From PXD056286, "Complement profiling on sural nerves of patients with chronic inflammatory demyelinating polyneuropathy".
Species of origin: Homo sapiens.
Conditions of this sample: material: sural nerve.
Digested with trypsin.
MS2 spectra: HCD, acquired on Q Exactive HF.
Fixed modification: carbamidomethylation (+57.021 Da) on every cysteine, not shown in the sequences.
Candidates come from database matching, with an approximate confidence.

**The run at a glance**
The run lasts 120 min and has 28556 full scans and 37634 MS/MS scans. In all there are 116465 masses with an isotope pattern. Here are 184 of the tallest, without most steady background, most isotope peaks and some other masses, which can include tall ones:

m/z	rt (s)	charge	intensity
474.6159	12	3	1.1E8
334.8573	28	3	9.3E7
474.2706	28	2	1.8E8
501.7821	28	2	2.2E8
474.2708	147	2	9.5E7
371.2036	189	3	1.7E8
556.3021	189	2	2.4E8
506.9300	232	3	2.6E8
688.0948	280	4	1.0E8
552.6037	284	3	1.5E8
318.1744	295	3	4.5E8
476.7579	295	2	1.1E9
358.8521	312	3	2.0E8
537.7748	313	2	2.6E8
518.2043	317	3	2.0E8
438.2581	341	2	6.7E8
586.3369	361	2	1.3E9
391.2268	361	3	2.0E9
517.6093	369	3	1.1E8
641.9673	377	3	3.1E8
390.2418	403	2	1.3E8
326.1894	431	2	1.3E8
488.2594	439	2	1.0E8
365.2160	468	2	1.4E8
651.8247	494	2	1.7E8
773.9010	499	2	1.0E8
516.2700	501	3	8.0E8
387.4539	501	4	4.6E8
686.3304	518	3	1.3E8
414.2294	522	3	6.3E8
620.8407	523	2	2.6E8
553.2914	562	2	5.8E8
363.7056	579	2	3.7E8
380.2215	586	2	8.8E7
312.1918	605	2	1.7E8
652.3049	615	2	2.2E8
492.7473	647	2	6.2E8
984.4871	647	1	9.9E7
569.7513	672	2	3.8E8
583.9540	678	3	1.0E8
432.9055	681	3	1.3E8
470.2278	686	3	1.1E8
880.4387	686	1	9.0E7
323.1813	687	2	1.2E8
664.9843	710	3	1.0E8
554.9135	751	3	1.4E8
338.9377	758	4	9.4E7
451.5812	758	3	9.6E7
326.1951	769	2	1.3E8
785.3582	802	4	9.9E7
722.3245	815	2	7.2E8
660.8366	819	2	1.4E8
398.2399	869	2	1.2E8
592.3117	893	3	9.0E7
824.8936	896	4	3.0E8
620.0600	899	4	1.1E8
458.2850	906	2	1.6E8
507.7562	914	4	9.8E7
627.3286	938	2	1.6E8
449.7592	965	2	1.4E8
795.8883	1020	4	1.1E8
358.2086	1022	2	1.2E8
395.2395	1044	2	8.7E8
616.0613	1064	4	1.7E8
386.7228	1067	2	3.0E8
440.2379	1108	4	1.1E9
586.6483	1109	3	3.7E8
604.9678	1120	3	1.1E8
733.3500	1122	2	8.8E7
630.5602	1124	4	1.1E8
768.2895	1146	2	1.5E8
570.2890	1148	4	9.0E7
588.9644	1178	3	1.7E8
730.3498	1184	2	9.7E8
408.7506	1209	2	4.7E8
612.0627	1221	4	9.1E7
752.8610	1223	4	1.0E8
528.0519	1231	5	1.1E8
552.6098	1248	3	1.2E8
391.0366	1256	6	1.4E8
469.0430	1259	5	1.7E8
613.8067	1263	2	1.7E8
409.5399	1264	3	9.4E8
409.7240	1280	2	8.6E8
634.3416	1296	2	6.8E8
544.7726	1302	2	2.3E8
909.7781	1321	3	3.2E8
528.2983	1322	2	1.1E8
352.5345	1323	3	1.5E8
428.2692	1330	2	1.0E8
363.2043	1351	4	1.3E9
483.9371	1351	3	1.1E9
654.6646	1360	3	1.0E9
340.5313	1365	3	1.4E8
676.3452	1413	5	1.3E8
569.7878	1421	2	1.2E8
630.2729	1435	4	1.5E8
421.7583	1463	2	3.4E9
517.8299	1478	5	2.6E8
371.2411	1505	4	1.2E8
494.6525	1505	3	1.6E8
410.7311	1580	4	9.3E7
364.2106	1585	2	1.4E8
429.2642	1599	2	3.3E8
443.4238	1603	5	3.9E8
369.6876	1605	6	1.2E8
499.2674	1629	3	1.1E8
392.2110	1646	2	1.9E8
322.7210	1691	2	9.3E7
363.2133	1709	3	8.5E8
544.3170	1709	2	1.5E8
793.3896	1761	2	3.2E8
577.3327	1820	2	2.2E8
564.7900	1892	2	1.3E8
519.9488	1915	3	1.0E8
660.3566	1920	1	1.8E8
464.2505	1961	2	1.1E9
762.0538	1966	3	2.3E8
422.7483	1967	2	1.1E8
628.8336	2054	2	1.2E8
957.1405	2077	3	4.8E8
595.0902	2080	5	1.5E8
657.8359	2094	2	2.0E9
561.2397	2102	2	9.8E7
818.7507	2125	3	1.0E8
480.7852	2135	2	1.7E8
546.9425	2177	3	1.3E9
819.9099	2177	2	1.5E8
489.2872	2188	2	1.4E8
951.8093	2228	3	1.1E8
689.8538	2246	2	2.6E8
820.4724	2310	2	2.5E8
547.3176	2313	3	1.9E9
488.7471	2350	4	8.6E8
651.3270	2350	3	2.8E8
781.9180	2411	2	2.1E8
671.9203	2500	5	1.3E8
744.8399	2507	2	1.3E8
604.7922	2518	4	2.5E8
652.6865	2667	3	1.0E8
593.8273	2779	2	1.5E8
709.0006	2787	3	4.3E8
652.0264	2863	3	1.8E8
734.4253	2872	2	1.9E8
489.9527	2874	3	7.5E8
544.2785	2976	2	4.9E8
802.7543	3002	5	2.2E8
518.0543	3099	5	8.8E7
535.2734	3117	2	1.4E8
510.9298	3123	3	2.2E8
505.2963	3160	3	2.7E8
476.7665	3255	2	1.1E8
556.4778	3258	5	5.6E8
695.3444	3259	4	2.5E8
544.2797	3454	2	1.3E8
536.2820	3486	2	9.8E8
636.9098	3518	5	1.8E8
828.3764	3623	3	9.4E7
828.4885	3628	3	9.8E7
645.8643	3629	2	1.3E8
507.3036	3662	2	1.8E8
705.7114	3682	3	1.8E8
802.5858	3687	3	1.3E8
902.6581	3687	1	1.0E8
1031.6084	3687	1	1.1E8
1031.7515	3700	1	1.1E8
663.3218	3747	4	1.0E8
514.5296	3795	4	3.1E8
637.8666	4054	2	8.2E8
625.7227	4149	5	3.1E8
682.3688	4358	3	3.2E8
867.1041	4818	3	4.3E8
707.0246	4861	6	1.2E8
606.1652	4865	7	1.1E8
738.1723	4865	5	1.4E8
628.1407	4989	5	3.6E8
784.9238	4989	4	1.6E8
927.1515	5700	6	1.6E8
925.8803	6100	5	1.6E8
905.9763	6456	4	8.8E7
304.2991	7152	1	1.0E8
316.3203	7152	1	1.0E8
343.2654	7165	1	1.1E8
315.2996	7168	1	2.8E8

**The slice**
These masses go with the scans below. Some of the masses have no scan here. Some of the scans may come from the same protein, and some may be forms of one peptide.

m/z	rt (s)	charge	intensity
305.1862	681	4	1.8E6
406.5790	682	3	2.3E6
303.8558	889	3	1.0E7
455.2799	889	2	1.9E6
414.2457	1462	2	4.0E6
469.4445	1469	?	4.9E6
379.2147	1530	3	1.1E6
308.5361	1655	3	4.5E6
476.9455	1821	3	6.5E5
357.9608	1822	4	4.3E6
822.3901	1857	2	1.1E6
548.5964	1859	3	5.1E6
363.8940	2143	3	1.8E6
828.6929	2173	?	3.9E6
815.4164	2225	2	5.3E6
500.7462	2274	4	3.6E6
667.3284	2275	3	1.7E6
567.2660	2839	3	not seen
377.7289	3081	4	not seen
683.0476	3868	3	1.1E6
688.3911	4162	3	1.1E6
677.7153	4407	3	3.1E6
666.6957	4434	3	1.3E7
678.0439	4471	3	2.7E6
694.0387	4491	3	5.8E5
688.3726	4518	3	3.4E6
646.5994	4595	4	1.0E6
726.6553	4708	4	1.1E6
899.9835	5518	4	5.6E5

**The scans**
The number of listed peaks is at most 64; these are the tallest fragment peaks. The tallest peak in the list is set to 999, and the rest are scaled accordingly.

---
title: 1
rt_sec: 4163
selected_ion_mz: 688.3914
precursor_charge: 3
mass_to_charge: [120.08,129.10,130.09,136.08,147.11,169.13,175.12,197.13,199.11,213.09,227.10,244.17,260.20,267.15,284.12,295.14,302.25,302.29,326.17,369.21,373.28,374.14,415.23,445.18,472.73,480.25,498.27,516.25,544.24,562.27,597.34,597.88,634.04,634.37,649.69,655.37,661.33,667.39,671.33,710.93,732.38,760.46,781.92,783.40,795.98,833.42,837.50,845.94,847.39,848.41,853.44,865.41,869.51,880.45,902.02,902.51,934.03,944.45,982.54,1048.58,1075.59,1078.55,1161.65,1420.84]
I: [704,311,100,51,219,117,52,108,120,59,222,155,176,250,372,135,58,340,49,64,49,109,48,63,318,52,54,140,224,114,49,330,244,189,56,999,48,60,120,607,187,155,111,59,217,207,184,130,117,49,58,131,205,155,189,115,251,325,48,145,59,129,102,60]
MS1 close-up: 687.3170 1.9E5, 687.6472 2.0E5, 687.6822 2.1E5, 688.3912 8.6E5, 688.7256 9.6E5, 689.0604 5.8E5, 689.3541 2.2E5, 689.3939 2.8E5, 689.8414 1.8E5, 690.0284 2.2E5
Assignment: VPEM(ox)AVPEVRLPEVQLLK
Estimated probability: 0.99
Other contenders: n/a
Assignments: {"129.10": "y1-H2O", "130.09": "y1-NH3", "147.11": "y1", "169.13": "a2", "197.13": "b2", "260.20": "y2", "326.17": "b3", "373.28": "y3", "374.14": "internal PEM(ox)", "445.18": "internal PEM(ox)A", "480.25": "b5-CH4SO", "516.25": "a5", "544.24": "b5", "597.88": "y10²⁺", "655.37": "y17³⁺", "710.93": "y12²⁺", "732.38": "b13²⁺", "760.46": "y13²⁺", "781.92": "b14²⁺", "795.98": "y14²⁺", "837.50": "y15-CH4SO²⁺", "845.94": "b15²⁺", "869.51": "y15²⁺", "902.02": "y16-CH4SO²⁺", "934.03": "y16²⁺", "982.54": "y17²⁺", "1420.84": "y12"}

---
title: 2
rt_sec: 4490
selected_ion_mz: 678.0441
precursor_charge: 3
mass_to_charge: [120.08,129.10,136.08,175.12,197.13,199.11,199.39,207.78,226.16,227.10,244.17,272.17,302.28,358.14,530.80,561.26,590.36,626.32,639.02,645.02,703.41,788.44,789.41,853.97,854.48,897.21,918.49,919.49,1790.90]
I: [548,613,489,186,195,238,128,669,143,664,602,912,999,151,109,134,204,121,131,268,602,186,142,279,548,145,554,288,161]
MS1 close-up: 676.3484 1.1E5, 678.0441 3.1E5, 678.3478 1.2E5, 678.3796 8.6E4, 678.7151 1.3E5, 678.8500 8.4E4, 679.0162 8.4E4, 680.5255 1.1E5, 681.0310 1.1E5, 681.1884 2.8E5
Assignment: VPEMAVPEVRLPEVELPK
Estimated probability: 0.85
Other contenders: n/a
Assignments: {"129.10": "y1-H2O", "197.13": "b2", "226.16": "y2-H2O", "244.17": "y2", "358.14": "internal PEM", "590.36": "y10²⁺", "645.02": "y17³⁺", "703.41": "y12²⁺", "853.97": "y15²⁺", "854.48": "y15²⁺ isotope", "918.49": "y16²⁺"}

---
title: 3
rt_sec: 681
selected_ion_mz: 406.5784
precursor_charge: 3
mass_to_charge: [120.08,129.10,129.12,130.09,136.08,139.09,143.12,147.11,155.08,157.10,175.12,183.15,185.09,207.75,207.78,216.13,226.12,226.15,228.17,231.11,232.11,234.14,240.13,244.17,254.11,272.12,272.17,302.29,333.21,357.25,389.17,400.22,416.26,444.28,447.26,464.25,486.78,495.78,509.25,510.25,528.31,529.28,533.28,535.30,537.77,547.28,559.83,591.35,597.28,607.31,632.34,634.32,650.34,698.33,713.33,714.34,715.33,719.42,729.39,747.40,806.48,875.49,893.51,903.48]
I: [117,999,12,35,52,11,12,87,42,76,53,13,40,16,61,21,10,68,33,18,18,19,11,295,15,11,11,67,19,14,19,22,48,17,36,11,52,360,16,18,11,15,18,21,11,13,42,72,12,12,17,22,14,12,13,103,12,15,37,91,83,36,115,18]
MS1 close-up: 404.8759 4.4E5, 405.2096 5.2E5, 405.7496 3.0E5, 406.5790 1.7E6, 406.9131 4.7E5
Assignment: VKPSSKFSLPK
Estimated probability: 0.99
Other contenders: n/a
Assignments: {"120.08": "immonium F", "129.10": "y1-H2O", "130.09": "y1-NH3", "147.11": "y1", "226.15": "y2-H2O", "228.17": "b2", "244.17": "y2", "254.11": "internal PSS-H2O", "272.12": "internal PSS", "357.25": "y3", "400.22": "internal KPSS", "444.28": "y4", "447.26": "y8²⁺", "486.78": "y9-H2O²⁺", "495.78": "y9²⁺", "547.28": "internal PSSKF", "559.83": "y10²⁺", "591.35": "y5", "634.32": "internal PSSKFS", "806.48": "y7", "893.51": "y8"}

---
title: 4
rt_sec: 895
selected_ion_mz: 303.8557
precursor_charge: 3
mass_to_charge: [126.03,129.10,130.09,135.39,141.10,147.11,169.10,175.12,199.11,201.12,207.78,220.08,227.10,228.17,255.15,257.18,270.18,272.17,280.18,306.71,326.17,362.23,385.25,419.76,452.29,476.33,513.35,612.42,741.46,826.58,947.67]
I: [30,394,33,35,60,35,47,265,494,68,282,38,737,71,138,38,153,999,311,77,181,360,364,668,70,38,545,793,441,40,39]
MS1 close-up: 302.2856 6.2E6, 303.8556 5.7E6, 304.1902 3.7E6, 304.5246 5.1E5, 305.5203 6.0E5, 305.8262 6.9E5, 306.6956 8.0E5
Assignment: APEVKLPR
Estimated probability: 0.99
Other contenders: n/a
Assignments: {"141.10": "a2", "169.10": "b2", "175.12": "y1", "199.11": "internal PE-CO", "227.10": "internal PE", "228.17": "internal VK", "255.15": "y2-NH3", "257.18": "y4²⁺", "272.17": "y2", "280.18": "y7³⁺", "306.71": "y5²⁺", "326.17": "internal PEV", "362.23": "y6-H2O²⁺", "385.25": "y3", "419.76": "y7²⁺", "513.35": "y4", "612.42": "y5", "741.46": "y6"}

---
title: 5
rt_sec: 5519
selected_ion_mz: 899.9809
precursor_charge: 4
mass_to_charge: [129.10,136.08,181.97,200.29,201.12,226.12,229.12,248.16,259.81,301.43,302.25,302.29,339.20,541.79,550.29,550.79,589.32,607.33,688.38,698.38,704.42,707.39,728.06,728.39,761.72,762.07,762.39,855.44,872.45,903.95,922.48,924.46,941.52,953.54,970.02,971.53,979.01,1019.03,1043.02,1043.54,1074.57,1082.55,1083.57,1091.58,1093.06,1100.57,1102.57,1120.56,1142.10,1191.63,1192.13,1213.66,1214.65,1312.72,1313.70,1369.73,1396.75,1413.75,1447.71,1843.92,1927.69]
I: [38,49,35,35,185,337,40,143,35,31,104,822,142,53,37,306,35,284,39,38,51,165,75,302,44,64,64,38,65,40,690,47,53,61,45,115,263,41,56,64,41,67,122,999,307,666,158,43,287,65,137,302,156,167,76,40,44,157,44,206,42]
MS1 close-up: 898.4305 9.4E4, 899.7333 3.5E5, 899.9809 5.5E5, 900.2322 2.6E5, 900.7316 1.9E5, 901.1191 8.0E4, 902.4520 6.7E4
Assignment: EVGFRVPSVEIVTPQLPAVEIEEGRLEMIETK picked at isotope +2
Estimated probability: 0.90
Other contenders: n/a
Assignments: {"129.10": "y1-H2O", "201.12": "a2", "226.12": "internal PQ", "229.12": "b2", "248.16": "y2", "339.20": "internal PQL", "541.79": "b10-H2O²⁺", "550.79": "b10²⁺", "589.32": "b5", "607.33": "b11²⁺", "688.38": "b6", "698.38": "b13-H2O²⁺", "707.39": "b13²⁺", "728.06": "y19³⁺", "728.39": "y19³⁺ isotope", "761.72": "y20³⁺", "855.44": "b8-NH3", "872.45": "b8", "922.48": "y16²⁺", "953.54": "b9-H2O", "970.02": "y17-H2O²⁺", "971.53": "b9", "979.01": "y17²⁺", "1074.57": "b20²⁺", "1082.55": "b10-H2O", "1083.57": "b10-NH3", "1091.58": "y19²⁺", "1100.57": "b10", "1142.10": "y20²⁺", "1191.63": "y21²⁺", "1192.13": "y21²⁺ isotope", "1213.66": "b11", "1312.72": "b12", "1396.75": "b13-NH3", "1413.75": "b13", "1843.92": "y16"}

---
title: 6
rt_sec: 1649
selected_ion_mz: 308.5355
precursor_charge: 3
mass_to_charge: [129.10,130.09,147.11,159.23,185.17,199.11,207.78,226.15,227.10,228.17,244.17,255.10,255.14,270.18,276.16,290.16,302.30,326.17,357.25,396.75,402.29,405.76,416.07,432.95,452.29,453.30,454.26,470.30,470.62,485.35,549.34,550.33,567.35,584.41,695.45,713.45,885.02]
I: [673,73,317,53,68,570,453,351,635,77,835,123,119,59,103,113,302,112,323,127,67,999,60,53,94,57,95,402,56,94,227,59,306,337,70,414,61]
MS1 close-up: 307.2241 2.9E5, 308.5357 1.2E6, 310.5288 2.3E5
Assignment: LPEVKLPK
Estimated probability: 0.99
Other contenders: n/a
Assignments: {"129.10": "y1-H2O", "130.09": "y1-NH3", "147.11": "y1", "199.11": "internal PE-CO", "226.15": "y2-H2O", "227.10": "internal PE", "228.17": "internal VK", "244.17": "y2", "326.17": "internal PEV", "357.25": "y3", "396.75": "y7-H2O²⁺", "405.76": "y7²⁺", "470.30": "internal EVKL", "485.35": "y4", "549.34": "b5-H2O", "567.35": "b5", "584.41": "y5", "695.45": "y6-H2O", "713.45": "y6"}

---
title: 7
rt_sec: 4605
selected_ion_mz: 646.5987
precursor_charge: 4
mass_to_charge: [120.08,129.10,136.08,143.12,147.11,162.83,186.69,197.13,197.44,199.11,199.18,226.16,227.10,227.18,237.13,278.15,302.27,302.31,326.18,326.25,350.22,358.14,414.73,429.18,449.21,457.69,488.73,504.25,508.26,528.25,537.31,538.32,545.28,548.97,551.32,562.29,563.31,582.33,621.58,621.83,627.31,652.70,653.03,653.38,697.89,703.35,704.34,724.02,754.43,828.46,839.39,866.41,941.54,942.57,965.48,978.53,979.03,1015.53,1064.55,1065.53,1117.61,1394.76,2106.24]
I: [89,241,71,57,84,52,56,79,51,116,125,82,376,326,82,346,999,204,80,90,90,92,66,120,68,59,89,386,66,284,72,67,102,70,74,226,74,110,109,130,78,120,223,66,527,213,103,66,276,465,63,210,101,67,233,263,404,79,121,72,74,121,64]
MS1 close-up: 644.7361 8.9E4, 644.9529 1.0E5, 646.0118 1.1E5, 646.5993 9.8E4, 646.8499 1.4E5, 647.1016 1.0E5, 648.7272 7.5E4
Assignment: VPEMAVPDVHLPEVQLPKVPEMK picked at isotope +1
Estimated probability: 0.99
Other contenders: n/a
Assignments: {"129.10": "y1-H2O", "147.11": "y1", "197.13": "b2", "278.15": "y2", "326.18": "b3", "350.22": "internal VHL", "358.14": "internal PEM", "414.73": "y7²⁺", "429.18": "internal PEMA", "449.21": "internal PDVH", "504.25": "y4", "528.25": "b5", "548.97": "y14³⁺", "562.29": "internal PDVHL", "621.58": "y22⁴⁺", "627.31": "b6", "652.70": "y17³⁺", "653.03": "y17³⁺ isotope", "697.89": "y12²⁺", "754.43": "y13²⁺", "828.46": "y7", "839.39": "b8", "941.54": "y8", "978.53": "y17²⁺", "979.03": "y17²⁺ isotope", "1394.76": "y12"}

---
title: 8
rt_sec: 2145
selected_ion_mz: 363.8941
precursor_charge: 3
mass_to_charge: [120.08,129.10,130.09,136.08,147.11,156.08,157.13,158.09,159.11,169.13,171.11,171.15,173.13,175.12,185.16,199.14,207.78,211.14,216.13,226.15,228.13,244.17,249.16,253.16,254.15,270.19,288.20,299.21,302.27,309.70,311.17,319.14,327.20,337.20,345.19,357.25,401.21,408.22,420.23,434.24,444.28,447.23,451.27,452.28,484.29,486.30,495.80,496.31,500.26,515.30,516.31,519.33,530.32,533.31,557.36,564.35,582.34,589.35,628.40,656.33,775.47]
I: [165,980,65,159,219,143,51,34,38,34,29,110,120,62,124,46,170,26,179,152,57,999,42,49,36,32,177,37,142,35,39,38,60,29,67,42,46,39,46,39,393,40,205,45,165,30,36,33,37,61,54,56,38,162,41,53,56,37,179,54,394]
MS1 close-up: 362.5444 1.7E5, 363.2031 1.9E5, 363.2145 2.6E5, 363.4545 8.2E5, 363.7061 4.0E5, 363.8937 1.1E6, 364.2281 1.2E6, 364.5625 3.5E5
Assignment: VSKFAISLPK
Estimated probability: 0.99
Other contenders: n/a
Assignments: {"120.08": "immonium F", "129.10": "y1-H2O", "130.09": "y1-NH3", "147.11": "y1", "159.11": "a2", "226.15": "y2-H2O", "244.17": "y2", "357.25": "y3", "434.24": "internal SKFA", "444.28": "y4", "452.28": "y8²⁺", "495.80": "y9²⁺", "515.30": "b5-H2O", "533.31": "b5", "557.36": "y5", "628.40": "y6", "775.47": "y7"}

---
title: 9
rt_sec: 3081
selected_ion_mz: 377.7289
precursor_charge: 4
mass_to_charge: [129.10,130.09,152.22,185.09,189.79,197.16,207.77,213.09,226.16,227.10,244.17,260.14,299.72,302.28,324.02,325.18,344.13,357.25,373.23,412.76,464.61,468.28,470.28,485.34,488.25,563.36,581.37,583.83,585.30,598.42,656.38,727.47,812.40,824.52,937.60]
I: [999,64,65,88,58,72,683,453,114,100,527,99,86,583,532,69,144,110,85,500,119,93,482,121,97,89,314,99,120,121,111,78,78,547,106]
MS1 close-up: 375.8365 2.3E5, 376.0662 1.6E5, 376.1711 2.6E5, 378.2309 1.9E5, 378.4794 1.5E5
Assignment: VPDMKLPEIKLPK
Estimated probability: 0.99
Other contenders: n/a
Assignments: {"129.10": "y1-H2O", "130.09": "y1-NH3", "226.16": "y2-H2O", "244.17": "y2", "299.72": "y5²⁺", "344.13": "internal PDM", "357.25": "y3", "373.23": "prec-H2O⁴⁺", "412.76": "y7²⁺", "468.28": "internal KLPE", "470.28": "y12³⁺", "485.34": "y4", "488.25": "internal DMKL", "581.37": "internal PEIKL", "585.30": "internal PDMKL", "598.42": "y5", "656.38": "y11²⁺", "727.47": "y6", "824.52": "y7", "937.60": "y8"}

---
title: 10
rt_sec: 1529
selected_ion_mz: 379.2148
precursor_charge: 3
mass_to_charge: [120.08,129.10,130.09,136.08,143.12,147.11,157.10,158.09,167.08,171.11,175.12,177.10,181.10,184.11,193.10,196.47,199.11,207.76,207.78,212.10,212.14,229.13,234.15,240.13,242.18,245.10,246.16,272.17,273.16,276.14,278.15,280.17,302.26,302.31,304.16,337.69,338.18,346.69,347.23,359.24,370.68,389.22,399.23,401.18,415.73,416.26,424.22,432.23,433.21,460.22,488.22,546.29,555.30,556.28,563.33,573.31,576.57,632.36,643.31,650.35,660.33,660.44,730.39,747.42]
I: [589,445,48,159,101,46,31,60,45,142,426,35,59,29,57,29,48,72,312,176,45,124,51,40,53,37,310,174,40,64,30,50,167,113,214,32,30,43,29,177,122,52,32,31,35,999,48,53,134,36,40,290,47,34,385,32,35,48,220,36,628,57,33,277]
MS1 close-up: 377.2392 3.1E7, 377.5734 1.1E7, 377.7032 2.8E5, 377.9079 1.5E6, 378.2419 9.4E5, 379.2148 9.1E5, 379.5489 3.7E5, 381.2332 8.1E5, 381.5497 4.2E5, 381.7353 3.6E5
Assignment: LKM(ox)PSFGLAR
Estimated probability: 0.99
Other contenders: n/a
Assignments: {"120.08": "immonium F", "143.12": "internal GL-CO", "158.09": "y1-NH3", "171.11": "internal GL", "175.12": "y1", "229.13": "y2-NH3", "242.18": "b2", "245.10": "internal M(ox)P", "246.16": "y2", "276.14": "internal KM(ox)", "278.15": "b5-H2O²⁺", "359.24": "y3", "389.22": "b3", "399.23": "y4-NH3", "416.26": "y4", "460.22": "internal KM(ox)PS", "555.30": "b5-H2O", "556.28": "b5-NH3", "563.33": "y5", "573.31": "b5", "632.36": "y6-H2O", "730.39": "y7-NH3", "747.42": "y7"}

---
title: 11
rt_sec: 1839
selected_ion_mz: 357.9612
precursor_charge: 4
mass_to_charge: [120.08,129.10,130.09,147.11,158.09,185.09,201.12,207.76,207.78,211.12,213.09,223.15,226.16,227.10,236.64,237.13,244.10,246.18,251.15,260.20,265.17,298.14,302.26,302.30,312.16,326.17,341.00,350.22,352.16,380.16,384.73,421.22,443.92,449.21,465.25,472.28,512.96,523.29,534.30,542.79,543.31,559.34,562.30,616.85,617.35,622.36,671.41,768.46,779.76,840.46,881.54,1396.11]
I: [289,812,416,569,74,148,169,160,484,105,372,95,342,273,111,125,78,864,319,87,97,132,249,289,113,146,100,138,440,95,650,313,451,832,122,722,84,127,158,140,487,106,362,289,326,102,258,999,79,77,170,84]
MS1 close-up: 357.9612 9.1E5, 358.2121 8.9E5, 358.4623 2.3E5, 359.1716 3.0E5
Assignment: VPDVHLPKAPEVK
Estimated probability: 0.99
Other contenders: n/a
Assignments: {"129.10": "y1-H2O", "130.09": "y1-NH3", "147.11": "y1", "185.09": "internal PD-CO", "213.09": "internal PD", "226.16": "internal PK", "227.10": "internal PE", "236.64": "y4²⁺", "237.13": "internal VH", "246.18": "y2", "251.15": "internal HL", "298.14": "internal APE", "312.16": "b3", "326.17": "internal PEV", "350.22": "internal VHL", "352.16": "internal DVH", "384.73": "y7²⁺", "443.92": "y12³⁺", "449.21": "internal PDVH", "465.25": "internal DVHL", "472.28": "y4", "523.29": "internal PKAPE", "543.31": "y5", "559.34": "y10²⁺", "562.30": "internal PDVHL", "616.85": "y11²⁺", "617.35": "y11²⁺ isotope", "622.36": "internal PKAPEV", "671.41": "y6", "768.46": "y7", "881.54": "y8"}

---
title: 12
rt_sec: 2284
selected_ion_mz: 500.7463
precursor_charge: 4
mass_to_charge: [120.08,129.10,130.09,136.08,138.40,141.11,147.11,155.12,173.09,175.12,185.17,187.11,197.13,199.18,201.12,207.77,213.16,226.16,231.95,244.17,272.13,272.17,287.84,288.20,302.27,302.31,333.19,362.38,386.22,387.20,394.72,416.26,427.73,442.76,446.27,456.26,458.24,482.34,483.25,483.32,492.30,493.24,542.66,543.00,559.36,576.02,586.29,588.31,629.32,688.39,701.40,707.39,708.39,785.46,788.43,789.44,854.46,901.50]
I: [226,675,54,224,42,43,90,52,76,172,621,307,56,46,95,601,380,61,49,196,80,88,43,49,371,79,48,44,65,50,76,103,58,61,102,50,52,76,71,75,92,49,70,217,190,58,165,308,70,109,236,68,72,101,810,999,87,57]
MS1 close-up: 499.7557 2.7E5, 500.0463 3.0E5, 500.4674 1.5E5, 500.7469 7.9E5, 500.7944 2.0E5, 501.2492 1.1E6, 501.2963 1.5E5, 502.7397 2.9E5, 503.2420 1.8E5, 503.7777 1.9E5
Assignment: ATKAEQAEGMEFGFKMPK
Estimated probability: 0.90
Other contenders: n/a
Assignments: {"120.08": "immonium F", "129.10": "y1-H2O", "130.09": "y1-NH3", "147.11": "y1", "173.09": "b2", "226.16": "y2-H2O", "244.17": "y2", "427.73": "y7²⁺", "483.25": "b5-H2O", "586.29": "y10²⁺", "629.32": "b6", "707.39": "y6", "854.46": "y7"}

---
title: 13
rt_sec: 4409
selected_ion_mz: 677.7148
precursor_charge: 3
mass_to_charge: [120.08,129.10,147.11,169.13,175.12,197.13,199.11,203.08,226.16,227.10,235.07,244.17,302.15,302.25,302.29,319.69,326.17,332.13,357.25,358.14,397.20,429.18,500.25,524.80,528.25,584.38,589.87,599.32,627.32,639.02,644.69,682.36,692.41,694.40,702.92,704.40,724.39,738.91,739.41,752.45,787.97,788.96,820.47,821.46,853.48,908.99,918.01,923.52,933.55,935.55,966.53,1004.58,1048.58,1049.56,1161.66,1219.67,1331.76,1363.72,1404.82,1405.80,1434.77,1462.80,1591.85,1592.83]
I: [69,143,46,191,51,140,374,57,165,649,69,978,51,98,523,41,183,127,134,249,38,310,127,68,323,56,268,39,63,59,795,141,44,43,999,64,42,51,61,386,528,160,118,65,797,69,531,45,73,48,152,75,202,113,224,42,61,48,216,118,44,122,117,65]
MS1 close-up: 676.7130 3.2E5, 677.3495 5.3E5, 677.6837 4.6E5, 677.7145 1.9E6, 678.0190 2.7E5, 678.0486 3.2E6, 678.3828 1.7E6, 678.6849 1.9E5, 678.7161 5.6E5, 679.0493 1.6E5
Assignment: VPEMAVPEVRLPEVQLPK
Estimated probability: 0.99
Other contenders: n/a
Assignments: {"129.10": "y1-H2O", "147.11": "y1", "169.13": "a2", "197.13": "b2", "199.11": "internal PE-CO", "203.08": "internal MA", "226.16": "y2-H2O", "227.10": "internal PE", "244.17": "y2", "302.15": "internal MAV", "326.17": "b3", "332.13": "internal EMA", "357.25": "y3", "358.14": "internal PEM", "500.25": "a5", "528.25": "b5", "584.38": "y5", "589.87": "y10²⁺", "599.32": "a6", "627.32": "b6", "644.69": "y17³⁺", "692.41": "internal PEVRLP", "694.40": "y12-NH3²⁺", "702.92": "y12²⁺", "724.39": "b13²⁺", "752.45": "y13²⁺", "787.97": "y14²⁺", "853.48": "y15²⁺", "908.99": "y16-H2O²⁺", "918.01": "y16²⁺", "966.53": "y17²⁺", "1404.82": "y12"}

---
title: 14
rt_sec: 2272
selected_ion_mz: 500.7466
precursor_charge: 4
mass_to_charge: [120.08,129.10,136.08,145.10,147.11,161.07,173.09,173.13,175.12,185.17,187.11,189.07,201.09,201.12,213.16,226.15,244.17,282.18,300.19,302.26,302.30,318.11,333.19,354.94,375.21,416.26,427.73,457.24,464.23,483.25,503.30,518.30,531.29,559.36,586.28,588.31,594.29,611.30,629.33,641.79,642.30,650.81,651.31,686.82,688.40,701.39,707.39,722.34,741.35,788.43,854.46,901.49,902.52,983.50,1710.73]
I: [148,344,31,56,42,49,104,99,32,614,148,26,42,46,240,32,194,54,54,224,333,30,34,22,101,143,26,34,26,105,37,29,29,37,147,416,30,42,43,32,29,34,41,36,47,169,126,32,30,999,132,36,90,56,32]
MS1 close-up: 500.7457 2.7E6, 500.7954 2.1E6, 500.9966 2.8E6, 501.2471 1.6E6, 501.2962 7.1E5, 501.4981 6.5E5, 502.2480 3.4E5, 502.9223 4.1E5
The same precursor as scan 12 and at about the same time. Shared peaks include that scan's b2, b6, y1, y2, y6, y7, y7²⁺ and y10²⁺.
Assignment: ATKAEQAEGMEFGFKMPK
Estimated probability: 0.99
Other contenders: n/a
Assignments: {"120.08": "immonium F", "129.10": "y1-H2O", "145.10": "a2", "147.11": "y1", "173.09": "b2", "226.15": "y2-H2O", "244.17": "y2", "318.11": "internal EGM", "375.21": "y3", "427.73": "y7²⁺", "464.23": "internal GFKM", "483.25": "b5-H2O", "503.30": "y4", "586.28": "y10²⁺", "629.33": "b6", "650.81": "y11²⁺", "651.31": "y11²⁺ isotope", "707.39": "y6", "741.35": "y13-H2O²⁺", "854.46": "y7", "983.50": "y8"}
Likely co-fragmented peptide: VLSIGDGIAR (2+, m/z 500.79): y1 175.12, b2 213.16, b3 300.19, y4 416.26, y5 531.29, y6 588.31, y7 701.39, y8 788.43

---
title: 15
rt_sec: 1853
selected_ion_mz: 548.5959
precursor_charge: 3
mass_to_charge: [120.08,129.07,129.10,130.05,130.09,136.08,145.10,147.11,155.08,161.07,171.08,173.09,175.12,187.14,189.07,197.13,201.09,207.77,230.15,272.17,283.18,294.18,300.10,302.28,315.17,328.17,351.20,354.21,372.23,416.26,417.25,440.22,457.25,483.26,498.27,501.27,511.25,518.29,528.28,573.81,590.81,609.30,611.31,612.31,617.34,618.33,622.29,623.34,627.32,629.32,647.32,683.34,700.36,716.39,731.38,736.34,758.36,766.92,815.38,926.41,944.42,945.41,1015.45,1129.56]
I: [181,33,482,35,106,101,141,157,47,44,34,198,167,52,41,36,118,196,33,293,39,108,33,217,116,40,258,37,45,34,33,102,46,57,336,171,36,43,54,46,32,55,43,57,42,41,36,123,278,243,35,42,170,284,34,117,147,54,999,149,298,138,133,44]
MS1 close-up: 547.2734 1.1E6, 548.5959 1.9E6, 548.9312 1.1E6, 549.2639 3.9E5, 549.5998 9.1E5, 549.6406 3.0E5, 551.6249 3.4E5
Against scan 12, the neutral mass is about 356.19 Da lighter. The peaks in common include that scan's b2, b6 and y1. Moved by the same mass: scan 12's y6 to 351.20 (y3 here), y7 to 498.27 (y4 here).
Assignment: ATKAEQAEGMEFGFK
Estimated probability: 0.99
Other contenders: n/a
Assignments: {"120.08": "immonium F", "129.10": "y1-H2O", "130.09": "y1-NH3", "145.10": "a2", "147.11": "y1", "155.08": "b2-H2O", "161.07": "internal GM-CO", "173.09": "b2", "189.07": "internal GM", "201.09": "internal AE", "230.15": "internal TK", "283.18": "b3-H2O", "294.18": "y2", "315.17": "b6²⁺", "351.20": "y3", "354.21": "b4-H2O", "372.23": "b4", "483.26": "b5-H2O", "498.27": "y4", "501.27": "b5", "609.30": "y5-H2O", "611.31": "b6-H2O", "612.31": "b6-NH3", "627.32": "y5", "629.32": "b6", "683.34": "b7-NH3", "700.36": "b7", "736.34": "y13²⁺", "758.36": "y6", "815.38": "y7", "926.41": "y8-H2O", "944.42": "y8", "1015.45": "y9"}

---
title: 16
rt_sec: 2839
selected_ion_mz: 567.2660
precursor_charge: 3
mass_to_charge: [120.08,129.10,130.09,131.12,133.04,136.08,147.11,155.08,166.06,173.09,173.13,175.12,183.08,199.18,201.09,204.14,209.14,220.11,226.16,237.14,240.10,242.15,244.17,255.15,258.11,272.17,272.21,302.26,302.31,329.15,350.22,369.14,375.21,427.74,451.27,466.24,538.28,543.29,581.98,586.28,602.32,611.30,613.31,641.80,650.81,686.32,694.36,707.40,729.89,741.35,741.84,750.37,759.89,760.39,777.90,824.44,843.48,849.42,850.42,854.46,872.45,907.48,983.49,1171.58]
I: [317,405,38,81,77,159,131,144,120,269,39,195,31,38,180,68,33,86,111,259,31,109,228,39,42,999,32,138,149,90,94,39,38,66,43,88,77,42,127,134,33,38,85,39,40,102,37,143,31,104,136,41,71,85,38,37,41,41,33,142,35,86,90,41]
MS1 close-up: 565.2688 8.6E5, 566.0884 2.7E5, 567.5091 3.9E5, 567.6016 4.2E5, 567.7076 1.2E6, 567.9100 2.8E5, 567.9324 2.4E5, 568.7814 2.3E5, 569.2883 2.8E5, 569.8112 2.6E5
Compared with scan 12, the neutral mass is about 300.18 Da lighter. Shared peaks include scan 12's y1, y2, y6, y7, y7²⁺ and y10²⁺. Moved by the same mass: that scan's b6 to 329.15 (b3 here).
Assignment: AEQAEGMEFGFKMPK
Estimated probability: 0.99
Other contenders: n/a
Assignments: {"120.08": "immonium F", "129.10": "y1-H2O", "130.09": "y1-NH3", "147.11": "y1", "173.09": "a2", "183.08": "b2-H2O", "201.09": "b2", "226.16": "y2-H2O", "240.10": "internal AEG-H2O", "244.17": "y2", "258.11": "internal AEG", "329.15": "b3", "375.21": "y3", "427.74": "y7²⁺", "586.28": "y10²⁺", "641.80": "y11-H2O²⁺", "650.81": "y11²⁺", "686.32": "y12²⁺", "707.40": "y6", "741.35": "y13-H2O²⁺", "741.84": "y13-NH3²⁺", "750.37": "y13²⁺", "854.46": "y7", "983.49": "y8", "1171.58": "y10"}

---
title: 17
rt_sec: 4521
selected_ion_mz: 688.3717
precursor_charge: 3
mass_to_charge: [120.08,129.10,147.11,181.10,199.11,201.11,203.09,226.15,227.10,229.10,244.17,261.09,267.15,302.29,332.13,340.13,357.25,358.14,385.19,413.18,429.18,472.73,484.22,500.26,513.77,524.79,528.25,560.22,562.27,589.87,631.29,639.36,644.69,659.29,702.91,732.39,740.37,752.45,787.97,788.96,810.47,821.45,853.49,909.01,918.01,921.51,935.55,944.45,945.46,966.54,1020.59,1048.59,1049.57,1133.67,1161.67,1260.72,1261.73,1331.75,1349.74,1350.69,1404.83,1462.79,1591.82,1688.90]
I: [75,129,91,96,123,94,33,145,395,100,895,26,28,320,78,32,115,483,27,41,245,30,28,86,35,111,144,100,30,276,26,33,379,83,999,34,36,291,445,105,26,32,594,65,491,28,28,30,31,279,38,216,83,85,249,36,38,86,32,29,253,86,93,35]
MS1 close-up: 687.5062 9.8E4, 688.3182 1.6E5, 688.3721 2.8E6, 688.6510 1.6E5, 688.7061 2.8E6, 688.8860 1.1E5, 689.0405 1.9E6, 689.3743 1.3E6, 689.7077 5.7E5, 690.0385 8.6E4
Assignment: MPEMAVPEVRLPEVQLPK
Estimated probability: 0.99
Other contenders: n/a
Assignments: {"129.10": "y1-H2O", "147.11": "y1", "199.11": "internal PE-CO", "201.11": "a2", "203.09": "internal MA", "226.15": "y2-H2O", "227.10": "internal PE", "229.10": "b2", "244.17": "y2", "261.09": "internal EM", "332.13": "internal EMA", "340.13": "b3-H2O", "357.25": "y3", "358.14": "b3", "429.18": "internal PEMA", "560.22": "b5", "562.27": "b10-NH3²⁺", "589.87": "y10²⁺", "631.29": "a6", "644.69": "y17³⁺", "659.29": "b6", "702.91": "y12²⁺", "740.37": "b13²⁺", "752.45": "y13²⁺", "787.97": "y14²⁺", "810.47": "y7", "853.49": "y15²⁺", "909.01": "y16-H2O²⁺", "918.01": "y16²⁺", "966.54": "y17²⁺", "1350.69": "b12", "1404.83": "y12"}

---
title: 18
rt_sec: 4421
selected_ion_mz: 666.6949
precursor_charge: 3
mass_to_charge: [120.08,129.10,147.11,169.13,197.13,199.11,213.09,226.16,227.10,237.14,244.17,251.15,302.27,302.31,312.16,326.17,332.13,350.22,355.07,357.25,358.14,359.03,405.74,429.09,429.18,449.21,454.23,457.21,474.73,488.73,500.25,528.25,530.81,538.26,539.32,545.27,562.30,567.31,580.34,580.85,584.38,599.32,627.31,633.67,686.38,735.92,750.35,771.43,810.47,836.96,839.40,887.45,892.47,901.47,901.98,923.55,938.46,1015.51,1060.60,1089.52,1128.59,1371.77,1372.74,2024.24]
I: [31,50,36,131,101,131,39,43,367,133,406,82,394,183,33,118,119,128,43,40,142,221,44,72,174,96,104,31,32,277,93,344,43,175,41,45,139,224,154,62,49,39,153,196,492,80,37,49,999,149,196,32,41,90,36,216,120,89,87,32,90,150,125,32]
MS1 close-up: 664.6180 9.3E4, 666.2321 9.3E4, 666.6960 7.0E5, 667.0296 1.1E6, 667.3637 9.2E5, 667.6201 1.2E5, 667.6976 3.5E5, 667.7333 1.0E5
Assignment: VPEMAVPDVHLPEVQLPK
Estimated probability: 0.99
Other contenders: n/a
Assignments: {"129.10": "y1-H2O", "147.11": "y1", "169.13": "a2", "197.13": "b2", "199.11": "internal PE-CO", "213.09": "internal PD", "226.16": "y2-H2O", "227.10": "internal PE", "237.14": "internal VH", "244.17": "y2", "251.15": "internal HL", "312.16": "internal VPD", "326.17": "b3", "332.13": "internal EMA", "350.22": "internal VHL", "357.25": "y3", "358.14": "internal PEM", "405.74": "y7²⁺", "429.18": "internal PEMA", "449.21": "internal PDVH", "454.23": "internal PEVQ", "457.21": "b4", "500.25": "a5", "528.25": "b5", "530.81": "y9²⁺", "538.26": "b10²⁺", "562.30": "internal PDVHL", "567.31": "internal PEVQL", "580.34": "y10²⁺", "584.38": "y5", "599.32": "a6", "627.31": "b6", "633.67": "y17³⁺", "686.38": "y12²⁺", "735.92": "y13²⁺", "771.43": "y14²⁺", "810.47": "y7", "836.96": "y15²⁺", "839.40": "b8", "892.47": "y16-H2O²⁺", "901.47": "y16²⁺", "923.55": "y8", "938.46": "b9", "1060.60": "y9", "1371.77": "y12"}

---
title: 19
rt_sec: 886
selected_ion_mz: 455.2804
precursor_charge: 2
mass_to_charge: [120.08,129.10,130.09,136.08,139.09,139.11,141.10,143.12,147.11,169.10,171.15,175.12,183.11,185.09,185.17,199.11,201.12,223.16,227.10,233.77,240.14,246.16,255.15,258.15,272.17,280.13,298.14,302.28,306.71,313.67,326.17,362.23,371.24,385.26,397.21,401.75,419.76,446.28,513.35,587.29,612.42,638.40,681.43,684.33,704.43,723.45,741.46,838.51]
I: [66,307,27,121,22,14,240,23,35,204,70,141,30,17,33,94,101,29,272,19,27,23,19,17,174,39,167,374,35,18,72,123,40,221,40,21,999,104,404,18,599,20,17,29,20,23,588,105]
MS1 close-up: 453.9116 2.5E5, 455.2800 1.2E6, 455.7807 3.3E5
The same neutral mass as scan 4, at another charge and at about the same time. Recurring here: that scan's y1, y2, y3, y4, y5, y5²⁺, y6 and y7²⁺.
Assignment: APEVKLPR
Estimated probability: 0.99
Other contenders: n/a
Assignments: {"141.10": "a2", "169.10": "b2", "175.12": "y1", "199.11": "internal PE-CO", "227.10": "internal PE", "255.15": "y2-NH3", "272.17": "y2", "280.13": "b3-H2O", "298.14": "b3", "306.71": "y5²⁺", "326.17": "internal PEV", "362.23": "y6-H2O²⁺", "371.24": "y6²⁺", "385.26": "y3", "397.21": "b4", "419.76": "y7²⁺", "446.28": "prec-H2O²⁺", "513.35": "y4", "612.42": "y5", "723.45": "y6-H2O", "741.46": "y6", "838.51": "y7"}

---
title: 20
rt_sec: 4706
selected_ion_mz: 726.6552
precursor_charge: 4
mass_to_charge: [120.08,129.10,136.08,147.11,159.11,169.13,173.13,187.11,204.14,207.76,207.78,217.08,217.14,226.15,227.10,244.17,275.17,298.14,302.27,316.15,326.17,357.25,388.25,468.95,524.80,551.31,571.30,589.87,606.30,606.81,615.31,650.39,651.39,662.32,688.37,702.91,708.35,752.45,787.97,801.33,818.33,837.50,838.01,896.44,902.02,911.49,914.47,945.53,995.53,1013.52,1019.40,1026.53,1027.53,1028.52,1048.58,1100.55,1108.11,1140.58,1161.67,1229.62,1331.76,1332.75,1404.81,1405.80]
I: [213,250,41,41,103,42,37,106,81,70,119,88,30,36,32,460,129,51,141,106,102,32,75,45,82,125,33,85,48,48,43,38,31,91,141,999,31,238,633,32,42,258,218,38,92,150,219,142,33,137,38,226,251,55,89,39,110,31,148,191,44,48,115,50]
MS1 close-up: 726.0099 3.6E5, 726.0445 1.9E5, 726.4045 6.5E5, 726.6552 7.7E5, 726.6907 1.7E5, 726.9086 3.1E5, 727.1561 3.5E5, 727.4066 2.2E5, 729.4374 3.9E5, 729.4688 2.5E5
Assignment: VSEMKLPEVSEVAVPEVRLPEVQLPK picked at isotope +1
Estimated probability: 0.99
Other contenders: n/a
Assignments: {"129.10": "y1-H2O", "147.11": "y1", "159.11": "a2", "187.11": "b2", "217.08": "internal SE", "226.15": "y2-H2O", "227.10": "internal PE", "244.17": "y2", "298.14": "b3-H2O", "316.15": "b3", "326.17": "internal PEV", "357.25": "y3", "468.95": "y12³⁺", "589.87": "y10²⁺", "606.30": "b11-H2O²⁺", "606.81": "b11-NH3²⁺", "615.31": "b11²⁺", "688.37": "b6", "702.91": "y12²⁺", "752.45": "y13²⁺", "787.97": "y14²⁺", "837.50": "y15²⁺", "902.02": "y16²⁺", "914.47": "b8", "945.53": "y17²⁺", "995.53": "b9-H2O", "1013.52": "b9", "1100.55": "b10", "1108.11": "y20²⁺", "1229.62": "b11", "1404.81": "y12"}

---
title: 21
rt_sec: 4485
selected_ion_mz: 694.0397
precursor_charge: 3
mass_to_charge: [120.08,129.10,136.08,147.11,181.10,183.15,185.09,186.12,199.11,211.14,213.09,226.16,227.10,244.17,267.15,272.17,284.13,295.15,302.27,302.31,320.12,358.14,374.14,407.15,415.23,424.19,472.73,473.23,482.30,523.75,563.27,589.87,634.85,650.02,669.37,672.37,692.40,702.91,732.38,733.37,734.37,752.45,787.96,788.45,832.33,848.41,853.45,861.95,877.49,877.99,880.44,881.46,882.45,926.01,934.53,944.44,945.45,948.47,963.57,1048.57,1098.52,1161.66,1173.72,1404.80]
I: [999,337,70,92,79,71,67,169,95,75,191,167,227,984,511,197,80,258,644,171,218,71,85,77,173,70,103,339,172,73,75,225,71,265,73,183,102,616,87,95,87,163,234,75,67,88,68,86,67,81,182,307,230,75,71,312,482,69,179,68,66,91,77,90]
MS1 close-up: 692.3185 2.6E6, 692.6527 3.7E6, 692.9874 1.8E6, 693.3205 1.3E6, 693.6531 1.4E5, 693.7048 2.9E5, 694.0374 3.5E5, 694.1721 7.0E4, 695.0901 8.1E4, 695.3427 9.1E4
Assignment: MPEM(ox)AVPEVRLPEVQLPK picked at isotope +1
Estimated probability: 0.85
Other contenders: n/a
Assignments: {"129.10": "y1-H2O", "147.11": "y1", "226.16": "y2-H2O", "244.17": "y2", "358.14": "b3", "374.14": "internal PEM(ox)", "589.87": "y10²⁺", "650.02": "y17³⁺", "672.37": "prec-CH4SO³⁺", "702.91": "y12²⁺", "752.45": "y13²⁺", "787.96": "y14²⁺", "926.01": "y16²⁺"}

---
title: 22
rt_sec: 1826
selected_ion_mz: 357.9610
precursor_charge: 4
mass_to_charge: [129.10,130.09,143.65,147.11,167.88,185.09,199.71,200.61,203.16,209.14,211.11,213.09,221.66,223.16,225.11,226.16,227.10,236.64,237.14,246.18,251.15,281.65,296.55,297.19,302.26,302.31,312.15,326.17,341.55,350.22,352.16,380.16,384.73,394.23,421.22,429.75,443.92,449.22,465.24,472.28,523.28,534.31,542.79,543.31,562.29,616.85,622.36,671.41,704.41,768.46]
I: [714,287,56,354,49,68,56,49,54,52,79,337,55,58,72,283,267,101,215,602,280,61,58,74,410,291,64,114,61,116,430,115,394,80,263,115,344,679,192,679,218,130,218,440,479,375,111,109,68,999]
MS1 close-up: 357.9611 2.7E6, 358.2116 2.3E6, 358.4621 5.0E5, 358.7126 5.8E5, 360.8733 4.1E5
The same precursor as scan 11 and at about the same time. Shared peaks include that scan's y4, y4²⁺, y5, y6, y7, y7²⁺, y11²⁺ and y12³⁺.
Assignment: VPDVHLPKAPEVK
Estimated probability: 0.99
Other contenders: n/a
Assignments: {"129.10": "y1-H2O", "130.09": "y1-NH3", "147.11": "y1", "185.09": "internal PD-CO", "209.14": "internal VH-CO", "213.09": "internal PD", "223.16": "internal HL-CO", "226.16": "internal PK", "227.10": "internal PE", "236.64": "y4²⁺", "237.14": "internal VH", "246.18": "y2", "251.15": "internal HL", "297.19": "internal PKA", "312.15": "b3", "326.17": "internal PEV", "350.22": "internal VHL", "352.16": "internal DVH", "384.73": "y7²⁺", "443.92": "y12³⁺", "449.22": "internal PDVH", "465.24": "internal DVHL", "472.28": "y4", "523.28": "internal PKAPE", "543.31": "y5", "562.29": "internal PDVHL", "616.85": "y11²⁺", "622.36": "internal PKAPEV", "671.41": "y6", "768.46": "y7"}

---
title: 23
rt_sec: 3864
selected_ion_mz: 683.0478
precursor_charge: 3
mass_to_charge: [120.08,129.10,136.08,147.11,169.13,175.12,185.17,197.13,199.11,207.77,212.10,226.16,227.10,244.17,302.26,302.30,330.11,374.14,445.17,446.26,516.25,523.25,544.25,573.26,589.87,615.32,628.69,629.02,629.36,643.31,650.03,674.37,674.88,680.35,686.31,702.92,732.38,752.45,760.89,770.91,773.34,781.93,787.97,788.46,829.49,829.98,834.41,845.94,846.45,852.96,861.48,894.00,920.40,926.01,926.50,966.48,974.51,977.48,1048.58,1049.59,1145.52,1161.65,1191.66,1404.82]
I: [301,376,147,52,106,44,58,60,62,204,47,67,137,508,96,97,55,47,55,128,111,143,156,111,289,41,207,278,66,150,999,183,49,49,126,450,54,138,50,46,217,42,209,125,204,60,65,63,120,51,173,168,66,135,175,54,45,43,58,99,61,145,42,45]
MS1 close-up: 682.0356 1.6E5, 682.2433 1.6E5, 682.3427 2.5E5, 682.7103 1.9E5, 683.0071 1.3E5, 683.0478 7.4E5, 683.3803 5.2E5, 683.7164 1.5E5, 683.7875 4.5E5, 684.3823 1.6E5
Against scan 13, this peptide measures about 16.00 Da heavier. Shared peaks include scan 13's b2, y1, y2, y10²⁺, y12, y12²⁺, y13²⁺ and y14²⁺. Shifted by that mass, divided by the ion's charge: scan 13's b5 to 544.25, b6 to 643.31, b13²⁺ to 732.38, y15²⁺ to 861.48, y16²⁺ to 926.01.
Assignment: VPEM(ox)AVPEVRLPEVQLPK
Estimated probability: 0.99
Other contenders: n/a
Assignments: {"129.10": "y1-H2O", "147.11": "y1", "169.13": "a2", "197.13": "b2", "226.16": "y2-H2O", "244.17": "y2", "374.14": "internal PEM(ox)", "445.17": "internal PEM(ox)A", "516.25": "a5", "544.25": "b5", "589.87": "y10²⁺", "615.32": "a6", "643.31": "b6", "650.03": "y17³⁺", "702.92": "y12²⁺", "732.38": "b13²⁺", "752.45": "y13²⁺", "781.93": "b14²⁺", "787.97": "y14²⁺", "829.49": "y15-CH4SO²⁺", "845.94": "b15²⁺", "846.45": "b15²⁺ isotope", "852.96": "y15-NH3²⁺", "861.48": "y15²⁺", "894.00": "y16-CH4SO²⁺", "926.01": "y16²⁺", "926.50": "y16²⁺ isotope", "1404.82": "y12"}

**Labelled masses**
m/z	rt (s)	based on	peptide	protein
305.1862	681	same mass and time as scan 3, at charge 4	VKPSSKFSLPK	PRX
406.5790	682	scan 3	VKPSSKFSLPK	PRX
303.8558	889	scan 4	APEVKLPR	PRX
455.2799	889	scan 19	APEVKLPR	PRX
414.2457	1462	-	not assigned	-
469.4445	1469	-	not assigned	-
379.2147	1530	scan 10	LKM(ox)PSFGLAR	PRX
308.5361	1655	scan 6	LPEVKLPK	PRX
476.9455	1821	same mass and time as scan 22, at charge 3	VPDVHLPKAPEVK	PRX
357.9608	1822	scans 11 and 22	VPDVHLPKAPEVK	PRX
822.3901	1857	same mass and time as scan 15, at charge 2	ATKAEQAEGMEFGFK	PRX
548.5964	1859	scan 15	ATKAEQAEGMEFGFK	PRX
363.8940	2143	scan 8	VSKFAISLPK	PRX
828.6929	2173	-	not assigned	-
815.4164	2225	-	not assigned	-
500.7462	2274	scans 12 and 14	ATKAEQAEGMEFGFKMPK	PRX
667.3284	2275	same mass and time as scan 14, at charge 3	ATKAEQAEGMEFGFKMPK	PRX
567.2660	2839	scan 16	AEQAEGMEFGFKMPK	PRX
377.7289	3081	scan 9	VPDMKLPEIKLPK	PRX
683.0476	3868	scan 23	VPEM(ox)AVPEVRLPEVQLPK	PRX
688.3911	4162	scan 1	VPEM(ox)AVPEVRLPEVQLLK	PRX
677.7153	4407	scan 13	VPEMAVPEVRLPEVQLPK	PRX
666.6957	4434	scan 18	VPEMAVPDVHLPEVQLPK	PRX
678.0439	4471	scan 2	VPEMAVPEVRLPEVELPK	PRX
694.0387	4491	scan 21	MPEM(ox)AVPEVRLPEVQLPK picked at isotope +1	PRX
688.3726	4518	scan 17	MPEMAVPEVRLPEVQLPK	PRX
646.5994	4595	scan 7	VPEMAVPDVHLPEVQLPKVPEMK picked at isotope +1	PRX
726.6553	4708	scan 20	VSEMKLPEVSEVAVPEVRLPEVQLPK picked at isotope +1	PRX
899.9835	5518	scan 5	EVGFRVPSVEIVTPQLPAVEIEEGRLEMIETK picked at isotope +2	PRX

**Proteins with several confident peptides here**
- Scans 1, 2, 3, 4, 5, 6, 7, 8, 9, 10, 11, 12, 13, 14, 15, 16, 17, 18, 19, 20, 21, 22 and 23: 18 peptides of Periaxin (PRX, Q9BXM0). These scans cover residues 481-498, 507-524, 533-576, 608-630, 636-643, 670-687, 719-731, 763-778, 786-803, 893-935, 959-968 and 1061-1070 of its 1461 residues.